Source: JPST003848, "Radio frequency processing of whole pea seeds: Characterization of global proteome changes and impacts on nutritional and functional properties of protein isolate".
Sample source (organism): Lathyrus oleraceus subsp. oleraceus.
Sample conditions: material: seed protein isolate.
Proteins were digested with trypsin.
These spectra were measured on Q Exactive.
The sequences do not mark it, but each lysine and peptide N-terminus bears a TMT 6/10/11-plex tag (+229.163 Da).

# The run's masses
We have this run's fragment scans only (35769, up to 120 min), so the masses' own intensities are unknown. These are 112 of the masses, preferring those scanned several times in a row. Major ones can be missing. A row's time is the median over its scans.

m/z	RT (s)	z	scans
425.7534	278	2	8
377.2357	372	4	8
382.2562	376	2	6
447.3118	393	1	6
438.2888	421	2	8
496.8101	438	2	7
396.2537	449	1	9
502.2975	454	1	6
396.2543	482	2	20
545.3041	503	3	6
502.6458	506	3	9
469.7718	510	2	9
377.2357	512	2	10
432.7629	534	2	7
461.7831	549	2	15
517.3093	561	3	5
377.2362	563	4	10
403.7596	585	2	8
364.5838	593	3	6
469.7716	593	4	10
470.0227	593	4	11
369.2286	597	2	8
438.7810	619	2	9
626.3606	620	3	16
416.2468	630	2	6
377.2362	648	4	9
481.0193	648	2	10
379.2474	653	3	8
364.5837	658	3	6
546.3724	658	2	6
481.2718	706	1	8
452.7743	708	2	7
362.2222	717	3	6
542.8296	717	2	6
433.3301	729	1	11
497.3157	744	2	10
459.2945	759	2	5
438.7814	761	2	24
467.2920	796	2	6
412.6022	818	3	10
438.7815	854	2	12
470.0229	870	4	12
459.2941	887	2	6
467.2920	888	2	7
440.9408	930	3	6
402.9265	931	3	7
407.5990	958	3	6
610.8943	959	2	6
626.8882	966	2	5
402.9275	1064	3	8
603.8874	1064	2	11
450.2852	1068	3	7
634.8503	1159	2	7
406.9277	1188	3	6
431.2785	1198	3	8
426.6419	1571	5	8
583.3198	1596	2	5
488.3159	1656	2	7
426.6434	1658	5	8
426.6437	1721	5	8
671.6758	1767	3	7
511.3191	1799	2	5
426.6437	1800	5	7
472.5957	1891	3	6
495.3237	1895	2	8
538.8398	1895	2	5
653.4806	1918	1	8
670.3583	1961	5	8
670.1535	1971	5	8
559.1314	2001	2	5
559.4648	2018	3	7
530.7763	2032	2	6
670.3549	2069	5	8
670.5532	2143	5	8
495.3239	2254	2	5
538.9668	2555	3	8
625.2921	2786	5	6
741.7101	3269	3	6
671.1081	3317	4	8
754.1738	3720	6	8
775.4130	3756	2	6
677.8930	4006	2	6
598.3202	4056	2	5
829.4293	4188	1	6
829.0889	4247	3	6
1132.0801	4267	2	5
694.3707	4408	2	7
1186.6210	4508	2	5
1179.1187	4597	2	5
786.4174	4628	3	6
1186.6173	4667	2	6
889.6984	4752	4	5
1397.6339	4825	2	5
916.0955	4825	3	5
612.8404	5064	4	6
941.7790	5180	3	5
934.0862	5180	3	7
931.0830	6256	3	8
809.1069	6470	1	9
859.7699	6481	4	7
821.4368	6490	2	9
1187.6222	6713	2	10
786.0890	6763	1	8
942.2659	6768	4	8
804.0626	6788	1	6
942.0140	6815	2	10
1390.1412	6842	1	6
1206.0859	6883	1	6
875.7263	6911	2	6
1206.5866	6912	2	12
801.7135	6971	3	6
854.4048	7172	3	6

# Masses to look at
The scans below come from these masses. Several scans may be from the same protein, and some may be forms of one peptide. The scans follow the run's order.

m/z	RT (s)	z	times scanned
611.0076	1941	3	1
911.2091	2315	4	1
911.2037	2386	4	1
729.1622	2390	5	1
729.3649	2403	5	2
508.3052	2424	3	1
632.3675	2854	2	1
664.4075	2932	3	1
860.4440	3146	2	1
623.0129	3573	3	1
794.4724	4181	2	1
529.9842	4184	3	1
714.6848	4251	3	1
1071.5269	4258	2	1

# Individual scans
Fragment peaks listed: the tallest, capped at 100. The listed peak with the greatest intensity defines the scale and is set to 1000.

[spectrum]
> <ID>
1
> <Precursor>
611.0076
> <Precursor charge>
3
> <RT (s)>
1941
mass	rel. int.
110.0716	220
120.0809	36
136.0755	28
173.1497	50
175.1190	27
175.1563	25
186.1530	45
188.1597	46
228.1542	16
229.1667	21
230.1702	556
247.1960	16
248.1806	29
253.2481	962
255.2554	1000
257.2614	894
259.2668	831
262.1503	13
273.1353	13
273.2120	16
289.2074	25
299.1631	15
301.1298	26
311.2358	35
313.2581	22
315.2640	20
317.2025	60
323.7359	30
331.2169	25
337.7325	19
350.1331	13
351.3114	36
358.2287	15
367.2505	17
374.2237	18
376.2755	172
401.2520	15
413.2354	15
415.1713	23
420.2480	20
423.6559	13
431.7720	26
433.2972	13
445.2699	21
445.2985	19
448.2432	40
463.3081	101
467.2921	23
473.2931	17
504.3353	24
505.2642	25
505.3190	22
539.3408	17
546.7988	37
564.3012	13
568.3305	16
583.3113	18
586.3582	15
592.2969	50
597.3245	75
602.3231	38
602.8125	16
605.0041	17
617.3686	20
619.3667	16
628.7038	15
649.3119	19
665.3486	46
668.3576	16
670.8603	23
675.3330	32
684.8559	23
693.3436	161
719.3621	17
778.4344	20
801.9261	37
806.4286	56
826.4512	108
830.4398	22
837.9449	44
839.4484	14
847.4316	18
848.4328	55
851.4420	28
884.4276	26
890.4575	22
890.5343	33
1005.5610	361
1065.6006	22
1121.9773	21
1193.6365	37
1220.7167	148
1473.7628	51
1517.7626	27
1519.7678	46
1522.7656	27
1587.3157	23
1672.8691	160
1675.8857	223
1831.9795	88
What each peak is:
120.0809 Imm-F
230.1702 tag ion
289.2074 a1
317.2025 b1
337.7325 b2^2+
376.2755 y1
445.2985 y2-H2O
463.3081 y2
546.7988 b6^2+
602.8125 b7-NH3^2+
605.0041 prec-H2O^3+
684.8559 b8^2+
719.3621 b9-H2O^2+
826.4512 y5
890.5343 b4
1005.5610 b5
ID: SKSEDSEFSK
Estimated confidence: probable, 90%
Protein: Peptide-N4-(N-acetyl-beta-glucosaminyl)asparagine amidase A (KIW84_060159, A0A9D4W040)

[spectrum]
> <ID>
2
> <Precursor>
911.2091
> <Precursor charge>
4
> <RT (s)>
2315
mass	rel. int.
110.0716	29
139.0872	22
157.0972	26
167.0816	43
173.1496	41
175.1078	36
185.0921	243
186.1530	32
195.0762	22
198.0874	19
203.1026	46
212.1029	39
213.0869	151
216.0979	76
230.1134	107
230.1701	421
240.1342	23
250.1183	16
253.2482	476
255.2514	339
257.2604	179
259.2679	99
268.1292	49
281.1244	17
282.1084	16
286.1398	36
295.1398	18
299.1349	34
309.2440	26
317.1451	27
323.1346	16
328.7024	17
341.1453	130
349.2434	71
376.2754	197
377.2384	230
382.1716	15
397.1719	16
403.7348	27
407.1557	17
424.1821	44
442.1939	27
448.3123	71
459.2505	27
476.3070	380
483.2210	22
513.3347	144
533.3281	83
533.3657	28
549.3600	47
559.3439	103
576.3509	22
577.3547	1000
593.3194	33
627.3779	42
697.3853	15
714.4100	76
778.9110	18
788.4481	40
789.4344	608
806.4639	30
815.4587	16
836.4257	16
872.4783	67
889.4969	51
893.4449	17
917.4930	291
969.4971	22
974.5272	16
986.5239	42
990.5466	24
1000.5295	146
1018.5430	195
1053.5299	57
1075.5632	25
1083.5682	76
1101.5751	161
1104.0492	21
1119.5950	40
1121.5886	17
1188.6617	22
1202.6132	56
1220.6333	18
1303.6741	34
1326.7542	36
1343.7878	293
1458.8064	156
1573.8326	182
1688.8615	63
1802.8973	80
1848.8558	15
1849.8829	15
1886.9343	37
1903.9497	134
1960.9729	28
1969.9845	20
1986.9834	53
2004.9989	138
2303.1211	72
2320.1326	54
What each peak is:
110.0716 Imm-H
175.1078 internal-TT-CO
185.0921 internal-PD-CO
198.0874 internal-TN-H2O
203.1026 internal-TT
212.1029 internal-QT-H2O
213.0869 internal-PD
216.0979 internal-TN
230.1134 internal-QT
230.1701 tag ion
299.1349 internal-TTN-H2O
317.1451 internal-TTN
341.1453 internal-PDQ
349.2434 a1
376.2754 y1
377.2384 b1
442.1939 internal-TPDQ
448.3123 a2
476.3070 b2
513.3347 y2
549.3600 a3
559.3439 b3-H2O
577.3547 b3
627.3779 y3
697.3853 y4-NH3
714.4100 y4
778.9110 y10-NH3^2+
789.4344 b5
815.4587 y5
836.4257 y11-NH3^2+
872.4783 y6
889.4969 a6
893.4449 y12-NH3^2+
917.4930 b6
969.4971 y7-NH3
986.5239 y7
990.5466 a7
1000.5295 b7-H2O
1018.5430 b7
1053.5299 y15^2+
1101.5751 b8-H2O
1104.0492 y16^2+
1119.5950 b8
1220.6333 b9
1303.6741 b10-H2O
1326.7542 y8-NH3
1343.7878 y8
1458.8064 y9
1573.8326 y10
1688.8615 y11
1802.8973 y12
1886.9343 y13-NH3
1903.9497 y13
1986.9834 y14-H2O
2004.9989 y14
2303.1211 y17-H2O
ID: FVTPDQTTTTNTTTTNDDDKNGTSNHK
Estimated confidence: secure, 99%
Protein: Uncharacterized protein (KIW84_030996, A0A9D4XUM9)

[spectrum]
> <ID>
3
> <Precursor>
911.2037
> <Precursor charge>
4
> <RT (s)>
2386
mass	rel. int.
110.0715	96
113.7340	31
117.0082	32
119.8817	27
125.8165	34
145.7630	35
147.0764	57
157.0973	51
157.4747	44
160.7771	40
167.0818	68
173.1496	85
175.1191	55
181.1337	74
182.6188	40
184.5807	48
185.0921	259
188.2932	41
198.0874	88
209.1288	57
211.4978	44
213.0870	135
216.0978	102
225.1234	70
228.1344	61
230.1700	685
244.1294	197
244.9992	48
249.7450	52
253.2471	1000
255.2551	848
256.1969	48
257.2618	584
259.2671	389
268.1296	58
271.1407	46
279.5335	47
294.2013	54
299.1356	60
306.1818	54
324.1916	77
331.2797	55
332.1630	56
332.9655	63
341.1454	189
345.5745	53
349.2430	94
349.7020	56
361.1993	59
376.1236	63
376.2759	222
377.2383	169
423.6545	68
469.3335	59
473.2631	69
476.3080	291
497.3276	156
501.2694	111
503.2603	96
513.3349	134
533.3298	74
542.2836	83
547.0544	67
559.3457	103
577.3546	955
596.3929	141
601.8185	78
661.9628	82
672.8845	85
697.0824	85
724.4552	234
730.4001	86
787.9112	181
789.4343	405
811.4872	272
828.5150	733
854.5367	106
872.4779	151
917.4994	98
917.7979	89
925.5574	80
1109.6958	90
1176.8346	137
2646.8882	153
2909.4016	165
The same precursor as scan 2. Recurring here: that scan's b1, b2, b3, b5, b6, y1, y2 and y6.
What each peak is:
110.0715 Imm-H
230.1700 tag ion
341.1454 internal-PDQ
349.2430 a1
376.2759 y1
377.2383 b1
476.3080 b2
513.3349 y2
559.3457 b3-H2O
577.3546 b3
789.4343 b5
872.4779 y6
917.4994 b6
ID: FVTPDQTTTTNTTTTNDDDKNGTSNHK
Estimated confidence: probable, 90%
Protein: Uncharacterized protein (KIW84_030996, A0A9D4XUM9)

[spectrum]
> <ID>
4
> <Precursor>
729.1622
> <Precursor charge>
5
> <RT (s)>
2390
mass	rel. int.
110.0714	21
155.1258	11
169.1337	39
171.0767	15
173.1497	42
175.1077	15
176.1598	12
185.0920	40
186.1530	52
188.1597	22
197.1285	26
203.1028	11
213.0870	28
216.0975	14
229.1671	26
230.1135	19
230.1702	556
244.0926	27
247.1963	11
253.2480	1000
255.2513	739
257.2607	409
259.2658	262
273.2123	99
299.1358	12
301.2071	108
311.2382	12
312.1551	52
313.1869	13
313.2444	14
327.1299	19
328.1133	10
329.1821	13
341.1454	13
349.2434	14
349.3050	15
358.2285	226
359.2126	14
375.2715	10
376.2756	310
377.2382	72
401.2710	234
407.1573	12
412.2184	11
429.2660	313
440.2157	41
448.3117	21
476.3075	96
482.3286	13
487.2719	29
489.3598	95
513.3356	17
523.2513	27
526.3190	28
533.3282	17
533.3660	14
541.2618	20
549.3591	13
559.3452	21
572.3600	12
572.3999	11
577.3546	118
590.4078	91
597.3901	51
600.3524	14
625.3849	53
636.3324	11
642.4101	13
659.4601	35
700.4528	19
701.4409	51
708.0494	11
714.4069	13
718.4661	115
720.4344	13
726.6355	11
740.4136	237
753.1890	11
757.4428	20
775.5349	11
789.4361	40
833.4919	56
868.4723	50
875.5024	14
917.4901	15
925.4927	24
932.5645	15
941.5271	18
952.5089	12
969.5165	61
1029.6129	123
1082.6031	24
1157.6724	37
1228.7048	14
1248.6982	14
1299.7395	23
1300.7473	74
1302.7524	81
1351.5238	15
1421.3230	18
The same neutral mass as scan 3, in a different charge state and at about the same time. Shared peaks include that scan's b1, b2, b3, b5, b6, y1 and y2.
What each peak is:
110.0714 Imm-H
230.1702 tag ion
349.2434 a1
376.2756 y1
377.2382 b1
448.3117 a2
476.3075 b2
513.3356 y2
549.3591 a3
559.3452 b3-H2O
577.3546 b3
714.4069 y4
789.4361 b5
917.4901 b6
ID: FVTPDQTTTTNTTTTNDDDKNGTSNHK
Estimated confidence: probable, 90%
Protein: Uncharacterized protein (KIW84_030996, A0A9D4XUM9)
Further peaks fit a co-eluting peptide: AGAPVDQTIK (2+, m/z 729.44): b2 358.2285, b3 429.2660, y2 489.3598, b4 526.3190, y3 590.4078, b5 625.3849, y4 718.4661, b6 740.4136, y5 833.4919, b7 868.4723, y6 932.5645, b8 969.5165, y7 1029.6129, b9 1082.6031, y9 1157.6724

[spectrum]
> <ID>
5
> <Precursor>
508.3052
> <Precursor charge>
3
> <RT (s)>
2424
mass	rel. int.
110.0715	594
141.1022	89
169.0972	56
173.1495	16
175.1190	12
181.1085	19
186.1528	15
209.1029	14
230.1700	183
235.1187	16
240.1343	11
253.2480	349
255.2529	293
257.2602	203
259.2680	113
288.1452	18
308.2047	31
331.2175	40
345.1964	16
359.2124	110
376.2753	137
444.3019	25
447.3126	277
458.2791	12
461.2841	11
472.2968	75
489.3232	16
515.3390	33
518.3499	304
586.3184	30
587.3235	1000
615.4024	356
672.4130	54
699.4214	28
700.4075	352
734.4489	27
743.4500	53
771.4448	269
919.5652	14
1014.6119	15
What each peak is:
110.0715 Imm-H
141.1022 internal-PA-CO
169.0972 internal-PA
181.1085 internal-AH-CO
209.1029 internal-AH
230.1700 tag ion
235.1187 internal-HP
240.1343 internal-PAA
308.2047 y4^2+
331.2175 a1
359.2124 b1
376.2753 y1
444.3019 a2
447.3126 y2
472.2968 b2
518.3499 y3
587.3235 b3
615.4024 y4
672.4130 a4
700.4075 b4
743.4500 a5
771.4448 b5
ID: ELDIAHPAAK
Estimated confidence: secure, 99%
Protein: T-complex protein 1 subunit gamma (KIW84_013250, A0A9D5BJK4)

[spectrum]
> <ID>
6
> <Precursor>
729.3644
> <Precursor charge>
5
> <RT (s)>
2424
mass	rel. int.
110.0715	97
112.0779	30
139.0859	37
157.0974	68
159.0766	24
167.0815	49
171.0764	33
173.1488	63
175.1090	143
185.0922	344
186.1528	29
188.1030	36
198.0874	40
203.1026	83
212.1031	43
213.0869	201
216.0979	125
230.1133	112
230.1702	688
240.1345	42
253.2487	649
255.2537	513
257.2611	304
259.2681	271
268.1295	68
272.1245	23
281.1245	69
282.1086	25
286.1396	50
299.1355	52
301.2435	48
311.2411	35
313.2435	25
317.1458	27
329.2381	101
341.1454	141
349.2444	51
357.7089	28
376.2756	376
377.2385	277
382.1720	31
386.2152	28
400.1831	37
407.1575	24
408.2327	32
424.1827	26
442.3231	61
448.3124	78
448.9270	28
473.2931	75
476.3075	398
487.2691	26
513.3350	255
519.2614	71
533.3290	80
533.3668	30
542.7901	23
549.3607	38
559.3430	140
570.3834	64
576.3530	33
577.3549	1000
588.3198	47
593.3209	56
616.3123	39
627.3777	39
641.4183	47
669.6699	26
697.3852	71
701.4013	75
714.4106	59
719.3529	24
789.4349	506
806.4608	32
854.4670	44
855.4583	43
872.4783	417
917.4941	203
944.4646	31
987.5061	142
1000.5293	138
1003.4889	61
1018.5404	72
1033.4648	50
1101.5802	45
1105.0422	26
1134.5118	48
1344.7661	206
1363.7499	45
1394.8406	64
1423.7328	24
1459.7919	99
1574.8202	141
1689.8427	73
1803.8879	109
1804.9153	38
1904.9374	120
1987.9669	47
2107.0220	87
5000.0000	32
Relative to scan 2, the neutral mass is about 0.98 Da heavier. Recurring here: scan 2's b5, b6, b7, y1, y2, y3, y4 and y6. Shifted by that mass: that scan's y7 to 987.5061, y8 to 1344.7661, y9 to 1459.7919, y10 to 1574.8202, y11 to 1689.8427.
What each peak is:
110.0715 Imm-H
159.0766 internal-GT
175.1090 internal-TT-CO
185.0922 internal-PD-CO
188.1030 internal-TN-CO
198.0874 internal-TN-H2O
203.1026 internal-TT
212.1031 internal-QT-H2O
213.0869 internal-PD
216.0979 internal-TN
230.1133 internal-QT
230.1702 tag ion
299.1355 internal-TTN-H2O
317.1458 internal-TTN
341.1454 internal-PDQ
349.2444 a1
357.7089 y4^2+
376.2756 y1
377.2385 b1
408.2327 y5^2+
448.3124 a2
448.9270 y8^3+
473.2931 internal-DK
476.3075 b2
487.2691 y9^3+
513.3350 y2
549.3607 a3
559.3430 b3-H2O
577.3549 b3
588.3198 internal-DDK
627.3777 y3
697.3852 y4-NH3
714.4106 y4
789.4349 b5
854.4670 y6-H2O
855.4583 y6-NH3
872.4783 y6
917.4941 b6
944.4646 y13-NH3^2+
987.5061 y7
1000.5293 b7-H2O
1003.4889 y14^2+
1018.5404 b7
1101.5802 b8-H2O
1344.7661 y8
1459.7919 y9
1574.8202 y10
1689.8427 y11
1803.8879 y12
1904.9374 y13
1987.9669 y14-H2O
2107.0220 y15
ID: FVTPDQTTTTNTTTTNDDDKN[Deamidated]GTSNHK
Estimated confidence: secure, 99%
Protein: Uncharacterized protein (KIW84_030996, A0A9D4XUM9)

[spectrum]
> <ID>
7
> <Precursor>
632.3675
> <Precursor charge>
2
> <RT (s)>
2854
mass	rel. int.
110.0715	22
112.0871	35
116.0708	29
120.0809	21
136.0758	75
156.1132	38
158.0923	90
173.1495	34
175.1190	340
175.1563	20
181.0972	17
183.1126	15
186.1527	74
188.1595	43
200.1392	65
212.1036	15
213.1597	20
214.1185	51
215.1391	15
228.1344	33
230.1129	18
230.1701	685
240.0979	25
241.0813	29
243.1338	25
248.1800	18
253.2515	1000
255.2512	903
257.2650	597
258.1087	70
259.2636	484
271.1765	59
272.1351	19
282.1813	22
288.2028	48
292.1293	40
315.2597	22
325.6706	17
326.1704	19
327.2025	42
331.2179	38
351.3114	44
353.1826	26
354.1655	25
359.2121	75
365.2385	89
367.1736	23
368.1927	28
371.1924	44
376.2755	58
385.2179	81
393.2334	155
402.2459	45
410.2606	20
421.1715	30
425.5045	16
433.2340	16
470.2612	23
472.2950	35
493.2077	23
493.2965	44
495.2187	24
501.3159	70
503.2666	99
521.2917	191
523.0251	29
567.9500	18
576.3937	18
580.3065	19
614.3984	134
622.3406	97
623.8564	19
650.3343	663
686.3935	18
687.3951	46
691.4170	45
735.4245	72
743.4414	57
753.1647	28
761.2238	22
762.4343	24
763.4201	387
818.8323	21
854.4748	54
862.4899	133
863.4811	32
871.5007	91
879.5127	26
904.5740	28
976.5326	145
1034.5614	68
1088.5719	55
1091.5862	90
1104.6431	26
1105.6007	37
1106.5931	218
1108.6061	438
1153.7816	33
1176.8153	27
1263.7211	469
What each peak is:
112.0871 Imm-R-NH3
136.0758 Imm-Y
158.0923 y1-NH3
175.1190 y1
230.1701 tag ion
271.1765 y2-NH3
288.2028 y2
327.2025 internal-IVN
353.1826 internal-QEI-H2O
365.2385 a1
371.1924 internal-QEI
385.2179 y3-NH3
393.2334 b1
402.2459 y3
470.2612 internal-QEIV
493.2965 a2
501.3159 y4
521.2917 b2
614.3984 y5
622.3406 a3
623.8564 prec-NH3^2+
650.3343 b3
735.4245 a4
743.4414 y6
763.4201 b4
854.4748 y7-NH3
862.4899 b5
871.5007 y7
976.5326 b6
1263.7211 prec
ID: YQEIVNIR
Estimated confidence: secure, 99%
Protein: Vacuolar proton pump subunit B (KIW84_066255, A0A9D4WFA1)

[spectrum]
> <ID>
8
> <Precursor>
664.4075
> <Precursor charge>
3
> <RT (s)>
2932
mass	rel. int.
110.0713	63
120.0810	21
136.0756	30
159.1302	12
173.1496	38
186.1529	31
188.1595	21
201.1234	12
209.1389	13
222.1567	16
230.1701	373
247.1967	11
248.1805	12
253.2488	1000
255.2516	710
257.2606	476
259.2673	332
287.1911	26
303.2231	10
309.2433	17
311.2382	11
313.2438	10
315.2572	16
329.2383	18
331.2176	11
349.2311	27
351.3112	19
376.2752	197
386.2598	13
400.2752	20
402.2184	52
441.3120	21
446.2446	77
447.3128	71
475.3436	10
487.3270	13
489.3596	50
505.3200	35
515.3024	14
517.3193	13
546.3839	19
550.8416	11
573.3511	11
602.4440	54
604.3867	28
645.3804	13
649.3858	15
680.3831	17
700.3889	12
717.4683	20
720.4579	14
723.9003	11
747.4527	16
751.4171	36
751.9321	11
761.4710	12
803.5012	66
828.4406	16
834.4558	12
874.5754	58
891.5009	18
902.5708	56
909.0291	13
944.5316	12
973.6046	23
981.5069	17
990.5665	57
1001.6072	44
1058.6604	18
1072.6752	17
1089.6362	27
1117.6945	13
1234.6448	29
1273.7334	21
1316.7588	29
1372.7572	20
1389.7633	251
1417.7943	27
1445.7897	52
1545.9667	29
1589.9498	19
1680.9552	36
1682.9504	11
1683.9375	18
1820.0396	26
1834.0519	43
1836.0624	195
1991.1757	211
What each peak is:
230.1701 tag ion
303.2231 a1
331.2176 b1
376.2752 y1
446.2446 b2
489.3596 y2
573.3511 b7^2+
602.4440 y3
717.4683 y4
751.9321 b10^2+
803.5012 b3
874.5754 a4
902.5708 b4
990.5665 y7
1058.6604 b6
1089.6362 y8
1389.7633 b9
1545.9667 y10
ID: TDKVVGSEDIIK
Estimated confidence: secure, 99%
Protein: Glycosyltransferase (KIW84_020490, A0A9D4Y6H8)

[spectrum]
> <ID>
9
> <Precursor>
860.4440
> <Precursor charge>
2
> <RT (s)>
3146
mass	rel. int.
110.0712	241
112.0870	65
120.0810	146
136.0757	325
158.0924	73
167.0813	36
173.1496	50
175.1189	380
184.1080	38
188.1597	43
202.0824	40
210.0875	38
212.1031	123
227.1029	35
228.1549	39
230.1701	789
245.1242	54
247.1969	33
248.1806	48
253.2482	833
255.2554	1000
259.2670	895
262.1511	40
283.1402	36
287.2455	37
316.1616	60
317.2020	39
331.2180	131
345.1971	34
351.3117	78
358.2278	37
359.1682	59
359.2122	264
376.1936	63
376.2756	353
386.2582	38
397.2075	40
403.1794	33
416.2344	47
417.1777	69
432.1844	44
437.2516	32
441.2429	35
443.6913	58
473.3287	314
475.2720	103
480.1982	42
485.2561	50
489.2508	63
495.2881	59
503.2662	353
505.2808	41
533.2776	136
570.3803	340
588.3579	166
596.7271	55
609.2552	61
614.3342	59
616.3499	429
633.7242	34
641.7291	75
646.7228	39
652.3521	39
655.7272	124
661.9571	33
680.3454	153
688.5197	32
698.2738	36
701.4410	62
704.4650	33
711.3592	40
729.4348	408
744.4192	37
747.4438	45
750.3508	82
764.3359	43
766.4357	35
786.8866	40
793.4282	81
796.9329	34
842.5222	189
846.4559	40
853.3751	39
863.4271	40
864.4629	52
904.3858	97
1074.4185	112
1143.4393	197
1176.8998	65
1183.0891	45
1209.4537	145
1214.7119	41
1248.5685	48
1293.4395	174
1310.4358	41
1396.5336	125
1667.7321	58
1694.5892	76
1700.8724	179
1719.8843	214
What each peak is: none
ID: no peptide assigned

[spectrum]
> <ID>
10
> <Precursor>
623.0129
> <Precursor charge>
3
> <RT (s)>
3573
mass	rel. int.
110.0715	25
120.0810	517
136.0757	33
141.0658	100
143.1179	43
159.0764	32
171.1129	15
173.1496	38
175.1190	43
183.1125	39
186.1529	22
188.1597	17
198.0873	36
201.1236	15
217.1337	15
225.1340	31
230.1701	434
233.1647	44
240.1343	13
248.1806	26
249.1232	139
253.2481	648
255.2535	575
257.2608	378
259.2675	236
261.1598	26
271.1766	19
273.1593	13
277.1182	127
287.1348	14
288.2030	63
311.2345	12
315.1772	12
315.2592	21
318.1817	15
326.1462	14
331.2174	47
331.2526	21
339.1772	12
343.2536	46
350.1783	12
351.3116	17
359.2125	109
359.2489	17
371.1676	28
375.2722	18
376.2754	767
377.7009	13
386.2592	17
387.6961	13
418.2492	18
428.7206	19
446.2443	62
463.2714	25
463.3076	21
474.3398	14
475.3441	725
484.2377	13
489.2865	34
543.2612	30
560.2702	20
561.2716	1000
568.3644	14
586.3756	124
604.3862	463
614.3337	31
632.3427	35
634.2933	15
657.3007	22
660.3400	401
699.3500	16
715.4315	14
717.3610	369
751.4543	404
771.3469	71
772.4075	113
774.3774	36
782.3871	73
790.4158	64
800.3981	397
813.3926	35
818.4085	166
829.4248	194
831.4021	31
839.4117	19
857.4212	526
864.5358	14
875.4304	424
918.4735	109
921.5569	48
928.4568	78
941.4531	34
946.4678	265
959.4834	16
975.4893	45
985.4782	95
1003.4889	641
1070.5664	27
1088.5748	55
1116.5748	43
What each peak is:
120.0810 Imm-F
141.0658 internal-GT-H2O
143.1179 internal-GL-CO
159.0764 internal-GT
171.1129 internal-GL
230.1701 tag ion
233.1647 internal-LF-CO
249.1232 internal-FE-CO
261.1598 internal-LF
277.1182 internal-FE
287.1348 internal-GTGA
318.1817 internal-GLF
331.2174 a1
359.2125 b1
359.2489 y1-NH3
376.2754 y1
418.2492 a2
446.2443 b2
475.3441 y2
543.2612 b3-H2O
561.2716 b3
586.3756 y3-H2O
604.3862 y3
632.3427 a4
660.3400 b4
699.3500 b5-H2O
717.3610 b5
751.4543 y4
790.4158 a6
800.3981 b6-H2O
818.4085 b6
857.4212 b7-H2O
864.5358 y5
875.4304 b7
918.4735 a8
921.5569 y6
928.4568 b8-H2O
946.4678 b8
975.4893 a9
985.4782 b9-H2O
1003.4889 b9
1088.5748 a10
1116.5748 b10
ID: ESDVGTGAGLFEVK
Estimated confidence: secure, 99%
Protein: T-complex protein 1 subunit gamma (KIW84_013250, A0A9D5BJK4)

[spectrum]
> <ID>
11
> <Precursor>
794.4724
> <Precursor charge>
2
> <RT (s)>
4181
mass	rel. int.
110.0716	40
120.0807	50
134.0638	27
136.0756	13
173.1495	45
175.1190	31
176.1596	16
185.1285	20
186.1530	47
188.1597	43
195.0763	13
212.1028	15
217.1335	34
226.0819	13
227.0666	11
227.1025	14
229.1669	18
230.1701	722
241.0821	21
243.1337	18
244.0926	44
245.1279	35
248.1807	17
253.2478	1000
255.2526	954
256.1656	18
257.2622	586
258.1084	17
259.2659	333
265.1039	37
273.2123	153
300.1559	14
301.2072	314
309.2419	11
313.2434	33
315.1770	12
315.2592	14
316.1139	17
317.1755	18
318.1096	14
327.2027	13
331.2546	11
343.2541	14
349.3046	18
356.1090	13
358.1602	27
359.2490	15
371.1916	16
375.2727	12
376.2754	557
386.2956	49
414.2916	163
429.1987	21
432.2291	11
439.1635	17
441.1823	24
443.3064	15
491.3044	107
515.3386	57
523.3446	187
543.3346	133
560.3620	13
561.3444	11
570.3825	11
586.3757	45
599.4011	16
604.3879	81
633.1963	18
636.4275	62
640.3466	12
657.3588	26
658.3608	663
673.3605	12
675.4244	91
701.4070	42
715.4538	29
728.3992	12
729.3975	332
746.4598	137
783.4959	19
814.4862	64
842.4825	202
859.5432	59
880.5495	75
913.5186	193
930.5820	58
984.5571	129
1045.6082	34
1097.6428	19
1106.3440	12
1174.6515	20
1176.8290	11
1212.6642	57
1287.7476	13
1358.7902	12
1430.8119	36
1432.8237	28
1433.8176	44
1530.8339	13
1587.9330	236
What each peak is:
230.1701 tag ion
256.1656 internal-AIA
273.2123 a1
300.1559 internal-DAI
301.2072 b1
316.1139 internal-EDA
327.2027 internal-AIAA
358.1602 internal-LED
359.2490 y1-NH3
371.1916 internal-DAIA
376.2754 y1
386.2956 a2
414.2916 b2
429.1987 internal-LEDA
491.3044 y2
515.3386 a3
543.3346 b3
586.3757 y3-H2O
604.3879 y3
640.3466 b4-H2O
658.3608 b4
675.4244 y4
701.4070 a5
729.3975 b5
746.4598 y5
814.4862 a6
842.4825 b6
859.5432 y6
913.5186 b7
930.5820 y7
984.5571 b8
1045.6082 y8
1097.6428 b9
1174.6515 y9
1212.6642 b10
1587.9330 prec
ID: ALEDAIAAIDK
Estimated confidence: secure, 99%
Protein: T-complex protein 1 subunit gamma (KIW84_013250, A0A9D5BJK4)

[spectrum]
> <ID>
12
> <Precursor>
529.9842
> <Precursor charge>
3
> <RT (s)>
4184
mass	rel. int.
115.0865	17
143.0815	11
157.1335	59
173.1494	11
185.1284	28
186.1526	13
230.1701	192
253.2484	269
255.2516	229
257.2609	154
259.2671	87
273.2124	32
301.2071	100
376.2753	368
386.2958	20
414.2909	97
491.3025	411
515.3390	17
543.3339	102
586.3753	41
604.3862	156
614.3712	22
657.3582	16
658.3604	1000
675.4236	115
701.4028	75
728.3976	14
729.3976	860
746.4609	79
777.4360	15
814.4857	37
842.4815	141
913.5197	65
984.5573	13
The same neutral mass as scan 11, at another charge and at about the same time. Shared peaks include scan 11's b6, b7, b8, y1, y2, y3, y4 and y5.
What each peak is:
115.0865 internal-AA-CO
143.0815 internal-AA
157.1335 internal-AI-CO
185.1284 internal-AI
230.1701 tag ion
273.2124 a1
301.2071 b1
376.2753 y1
386.2958 a2
414.2909 b2
491.3025 y2
515.3390 a3
543.3339 b3
586.3753 y3-H2O
604.3862 y3
658.3604 b4
675.4236 y4
701.4028 a5
729.3976 b5
746.4609 y5
814.4857 a6
842.4815 b6
913.5197 b7
984.5573 b8
ID: ALEDAIAAIDK
Estimated confidence: secure, 99%
Protein: T-complex protein 1 subunit gamma (KIW84_013250, A0A9D5BJK4)

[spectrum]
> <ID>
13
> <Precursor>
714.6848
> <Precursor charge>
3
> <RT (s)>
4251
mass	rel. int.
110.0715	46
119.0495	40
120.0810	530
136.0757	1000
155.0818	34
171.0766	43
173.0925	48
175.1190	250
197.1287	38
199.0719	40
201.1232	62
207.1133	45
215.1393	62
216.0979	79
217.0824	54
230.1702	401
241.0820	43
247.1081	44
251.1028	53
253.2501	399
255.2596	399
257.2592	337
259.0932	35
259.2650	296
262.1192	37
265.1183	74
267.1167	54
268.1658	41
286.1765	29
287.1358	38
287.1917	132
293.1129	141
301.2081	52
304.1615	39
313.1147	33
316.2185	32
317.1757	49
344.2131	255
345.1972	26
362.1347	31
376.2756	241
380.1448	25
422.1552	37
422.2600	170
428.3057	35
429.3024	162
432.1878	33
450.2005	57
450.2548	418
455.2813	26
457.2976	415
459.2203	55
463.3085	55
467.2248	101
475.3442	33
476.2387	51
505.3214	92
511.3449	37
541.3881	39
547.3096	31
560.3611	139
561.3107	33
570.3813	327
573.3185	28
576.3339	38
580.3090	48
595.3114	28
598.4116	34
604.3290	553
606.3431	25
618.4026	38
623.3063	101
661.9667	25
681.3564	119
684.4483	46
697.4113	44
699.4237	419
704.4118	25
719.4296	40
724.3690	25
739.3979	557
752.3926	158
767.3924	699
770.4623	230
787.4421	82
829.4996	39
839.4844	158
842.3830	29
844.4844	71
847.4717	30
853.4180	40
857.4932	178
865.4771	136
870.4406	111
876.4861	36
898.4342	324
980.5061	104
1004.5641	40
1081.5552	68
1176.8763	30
What each peak is:
136.0757 Imm-Y
175.1190 y1
230.1702 tag ion
268.1658 internal-LAT-H2O
286.1765 internal-LAT
287.1358 y2-NH3
287.1917 b1
304.1615 y2
362.1347 internal-YTD-H2O
380.1448 internal-YTD
422.2600 a2
450.2005 y3-NH3
450.2548 b2
467.2248 y3
547.3096 b3
576.3339 a4
580.3090 y4
604.3290 b4
681.3564 y5
739.3979 a5
752.3926 y6
767.3924 b5
847.4717 y7-H2O
865.4771 y7
870.4406 a6
898.4342 b6
980.5061 y8
1081.5552 y9
ID: GYPGYMYTDLATIYER
Estimated confidence: secure, 99%
Protein: Vacuolar proton pump subunit B (KIW84_066255, A0A9D4WFA1)

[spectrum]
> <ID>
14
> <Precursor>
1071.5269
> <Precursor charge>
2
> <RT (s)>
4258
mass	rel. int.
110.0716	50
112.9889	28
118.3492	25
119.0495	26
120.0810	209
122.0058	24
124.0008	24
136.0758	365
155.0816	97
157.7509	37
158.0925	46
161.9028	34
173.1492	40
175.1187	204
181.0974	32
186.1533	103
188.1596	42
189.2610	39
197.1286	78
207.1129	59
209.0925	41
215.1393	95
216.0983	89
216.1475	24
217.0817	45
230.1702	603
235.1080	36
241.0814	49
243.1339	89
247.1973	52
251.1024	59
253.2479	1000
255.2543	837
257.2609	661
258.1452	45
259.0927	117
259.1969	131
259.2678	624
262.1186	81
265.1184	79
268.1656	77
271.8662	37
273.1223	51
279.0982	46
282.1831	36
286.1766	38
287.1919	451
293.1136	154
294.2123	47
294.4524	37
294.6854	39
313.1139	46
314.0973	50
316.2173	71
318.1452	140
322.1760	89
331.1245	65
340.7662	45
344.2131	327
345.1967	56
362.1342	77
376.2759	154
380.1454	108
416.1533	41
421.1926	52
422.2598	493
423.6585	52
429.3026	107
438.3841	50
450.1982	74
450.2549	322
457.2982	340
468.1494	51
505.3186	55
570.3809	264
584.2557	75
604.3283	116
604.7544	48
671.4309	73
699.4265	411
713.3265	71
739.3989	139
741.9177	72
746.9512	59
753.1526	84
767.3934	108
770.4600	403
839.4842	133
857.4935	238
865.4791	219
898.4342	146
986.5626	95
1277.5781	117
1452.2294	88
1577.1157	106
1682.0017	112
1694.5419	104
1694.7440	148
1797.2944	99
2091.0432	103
The same neutral mass as scan 13, at another charge and at about the same time. Recurring here: that scan's b1, b2, b4, b5, b6, y1 and y7.
What each peak is:
136.0758 Imm-Y
158.0925 y1-NH3
175.1187 y1
230.1702 tag ion
259.1969 a1
268.1656 internal-LAT-H2O
286.1766 internal-LAT
287.1919 b1
318.1452 internal-YPG
362.1342 internal-YTD-H2O
380.1454 internal-YTD
422.2598 a2
450.1982 y3-NH3
450.2549 b2
604.3283 b4
739.3989 a5
767.3934 b5
865.4791 y7
898.4342 b6
1277.5781 b9
ID: GYPGYMYTDLATIYER
Estimated confidence: probable, 90%
Protein: Vacuolar proton pump subunit B (KIW84_066255, A0A9D4WFA1)

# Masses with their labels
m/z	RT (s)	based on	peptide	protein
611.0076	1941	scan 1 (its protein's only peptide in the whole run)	SKSEDSEFSK	Peptide-N4-(N-acetyl-beta-glucosaminyl)asparagine amidase A (A0A9D4W040) (rests on one peptide)
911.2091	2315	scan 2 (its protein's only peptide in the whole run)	FVTPDQTTTTNTTTTNDDDKNGTSNHK	Uncharacterized protein (A0A9D4XUM9) (rests on one peptide)
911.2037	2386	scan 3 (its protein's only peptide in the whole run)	FVTPDQTTTTNTTTTNDDDKNGTSNHK	Uncharacterized protein (A0A9D4XUM9) (rests on one peptide)
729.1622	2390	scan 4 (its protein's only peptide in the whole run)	FVTPDQTTTTNTTTTNDDDKNGTSNHK	Uncharacterized protein (A0A9D4XUM9) (rests on one peptide)
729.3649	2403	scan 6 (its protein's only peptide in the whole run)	FVTPDQTTTTNTTTTNDDDKN[Deamidated]GTSNHK	Uncharacterized protein (A0A9D4XUM9) (rests on one peptide)
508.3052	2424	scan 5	ELDIAHPAAK	T-complex protein 1 subunit gamma (A0A9D5BJK4)
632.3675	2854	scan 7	YQEIVNIR	Vacuolar proton pump subunit B (A0A9D4WFA1)
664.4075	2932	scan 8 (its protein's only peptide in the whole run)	TDKVVGSEDIIK	Glycosyltransferase (A0A9D4Y6H8) (rests on one peptide)
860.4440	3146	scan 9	unassigned	-
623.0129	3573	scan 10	ESDVGTGAGLFEVK	T-complex protein 1 subunit gamma (A0A9D5BJK4)
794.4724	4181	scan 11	ALEDAIAAIDK	T-complex protein 1 subunit gamma (A0A9D5BJK4)
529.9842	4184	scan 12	ALEDAIAAIDK	T-complex protein 1 subunit gamma (A0A9D5BJK4)
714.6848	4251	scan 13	GYPGYMYTDLATIYER	Vacuolar proton pump subunit B (A0A9D4WFA1)
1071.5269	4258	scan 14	GYPGYMYTDLATIYER	Vacuolar proton pump subunit B (A0A9D4WFA1)

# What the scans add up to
- Scans 5, 10, 11 and 12: 3 peptides of T-complex protein 1 subunit gamma (KIW84_013250, A0A9D5BJK4). These scans cover residues 149-158, 209-219 and 422-435 of its 637 residues.
- Scans 7, 13 and 14: 2 peptides of Vacuolar proton pump subunit B (KIW84_066255, A0A9D4WFA1). These scans cover residues 74-81 and 333-348 of its 521 residues.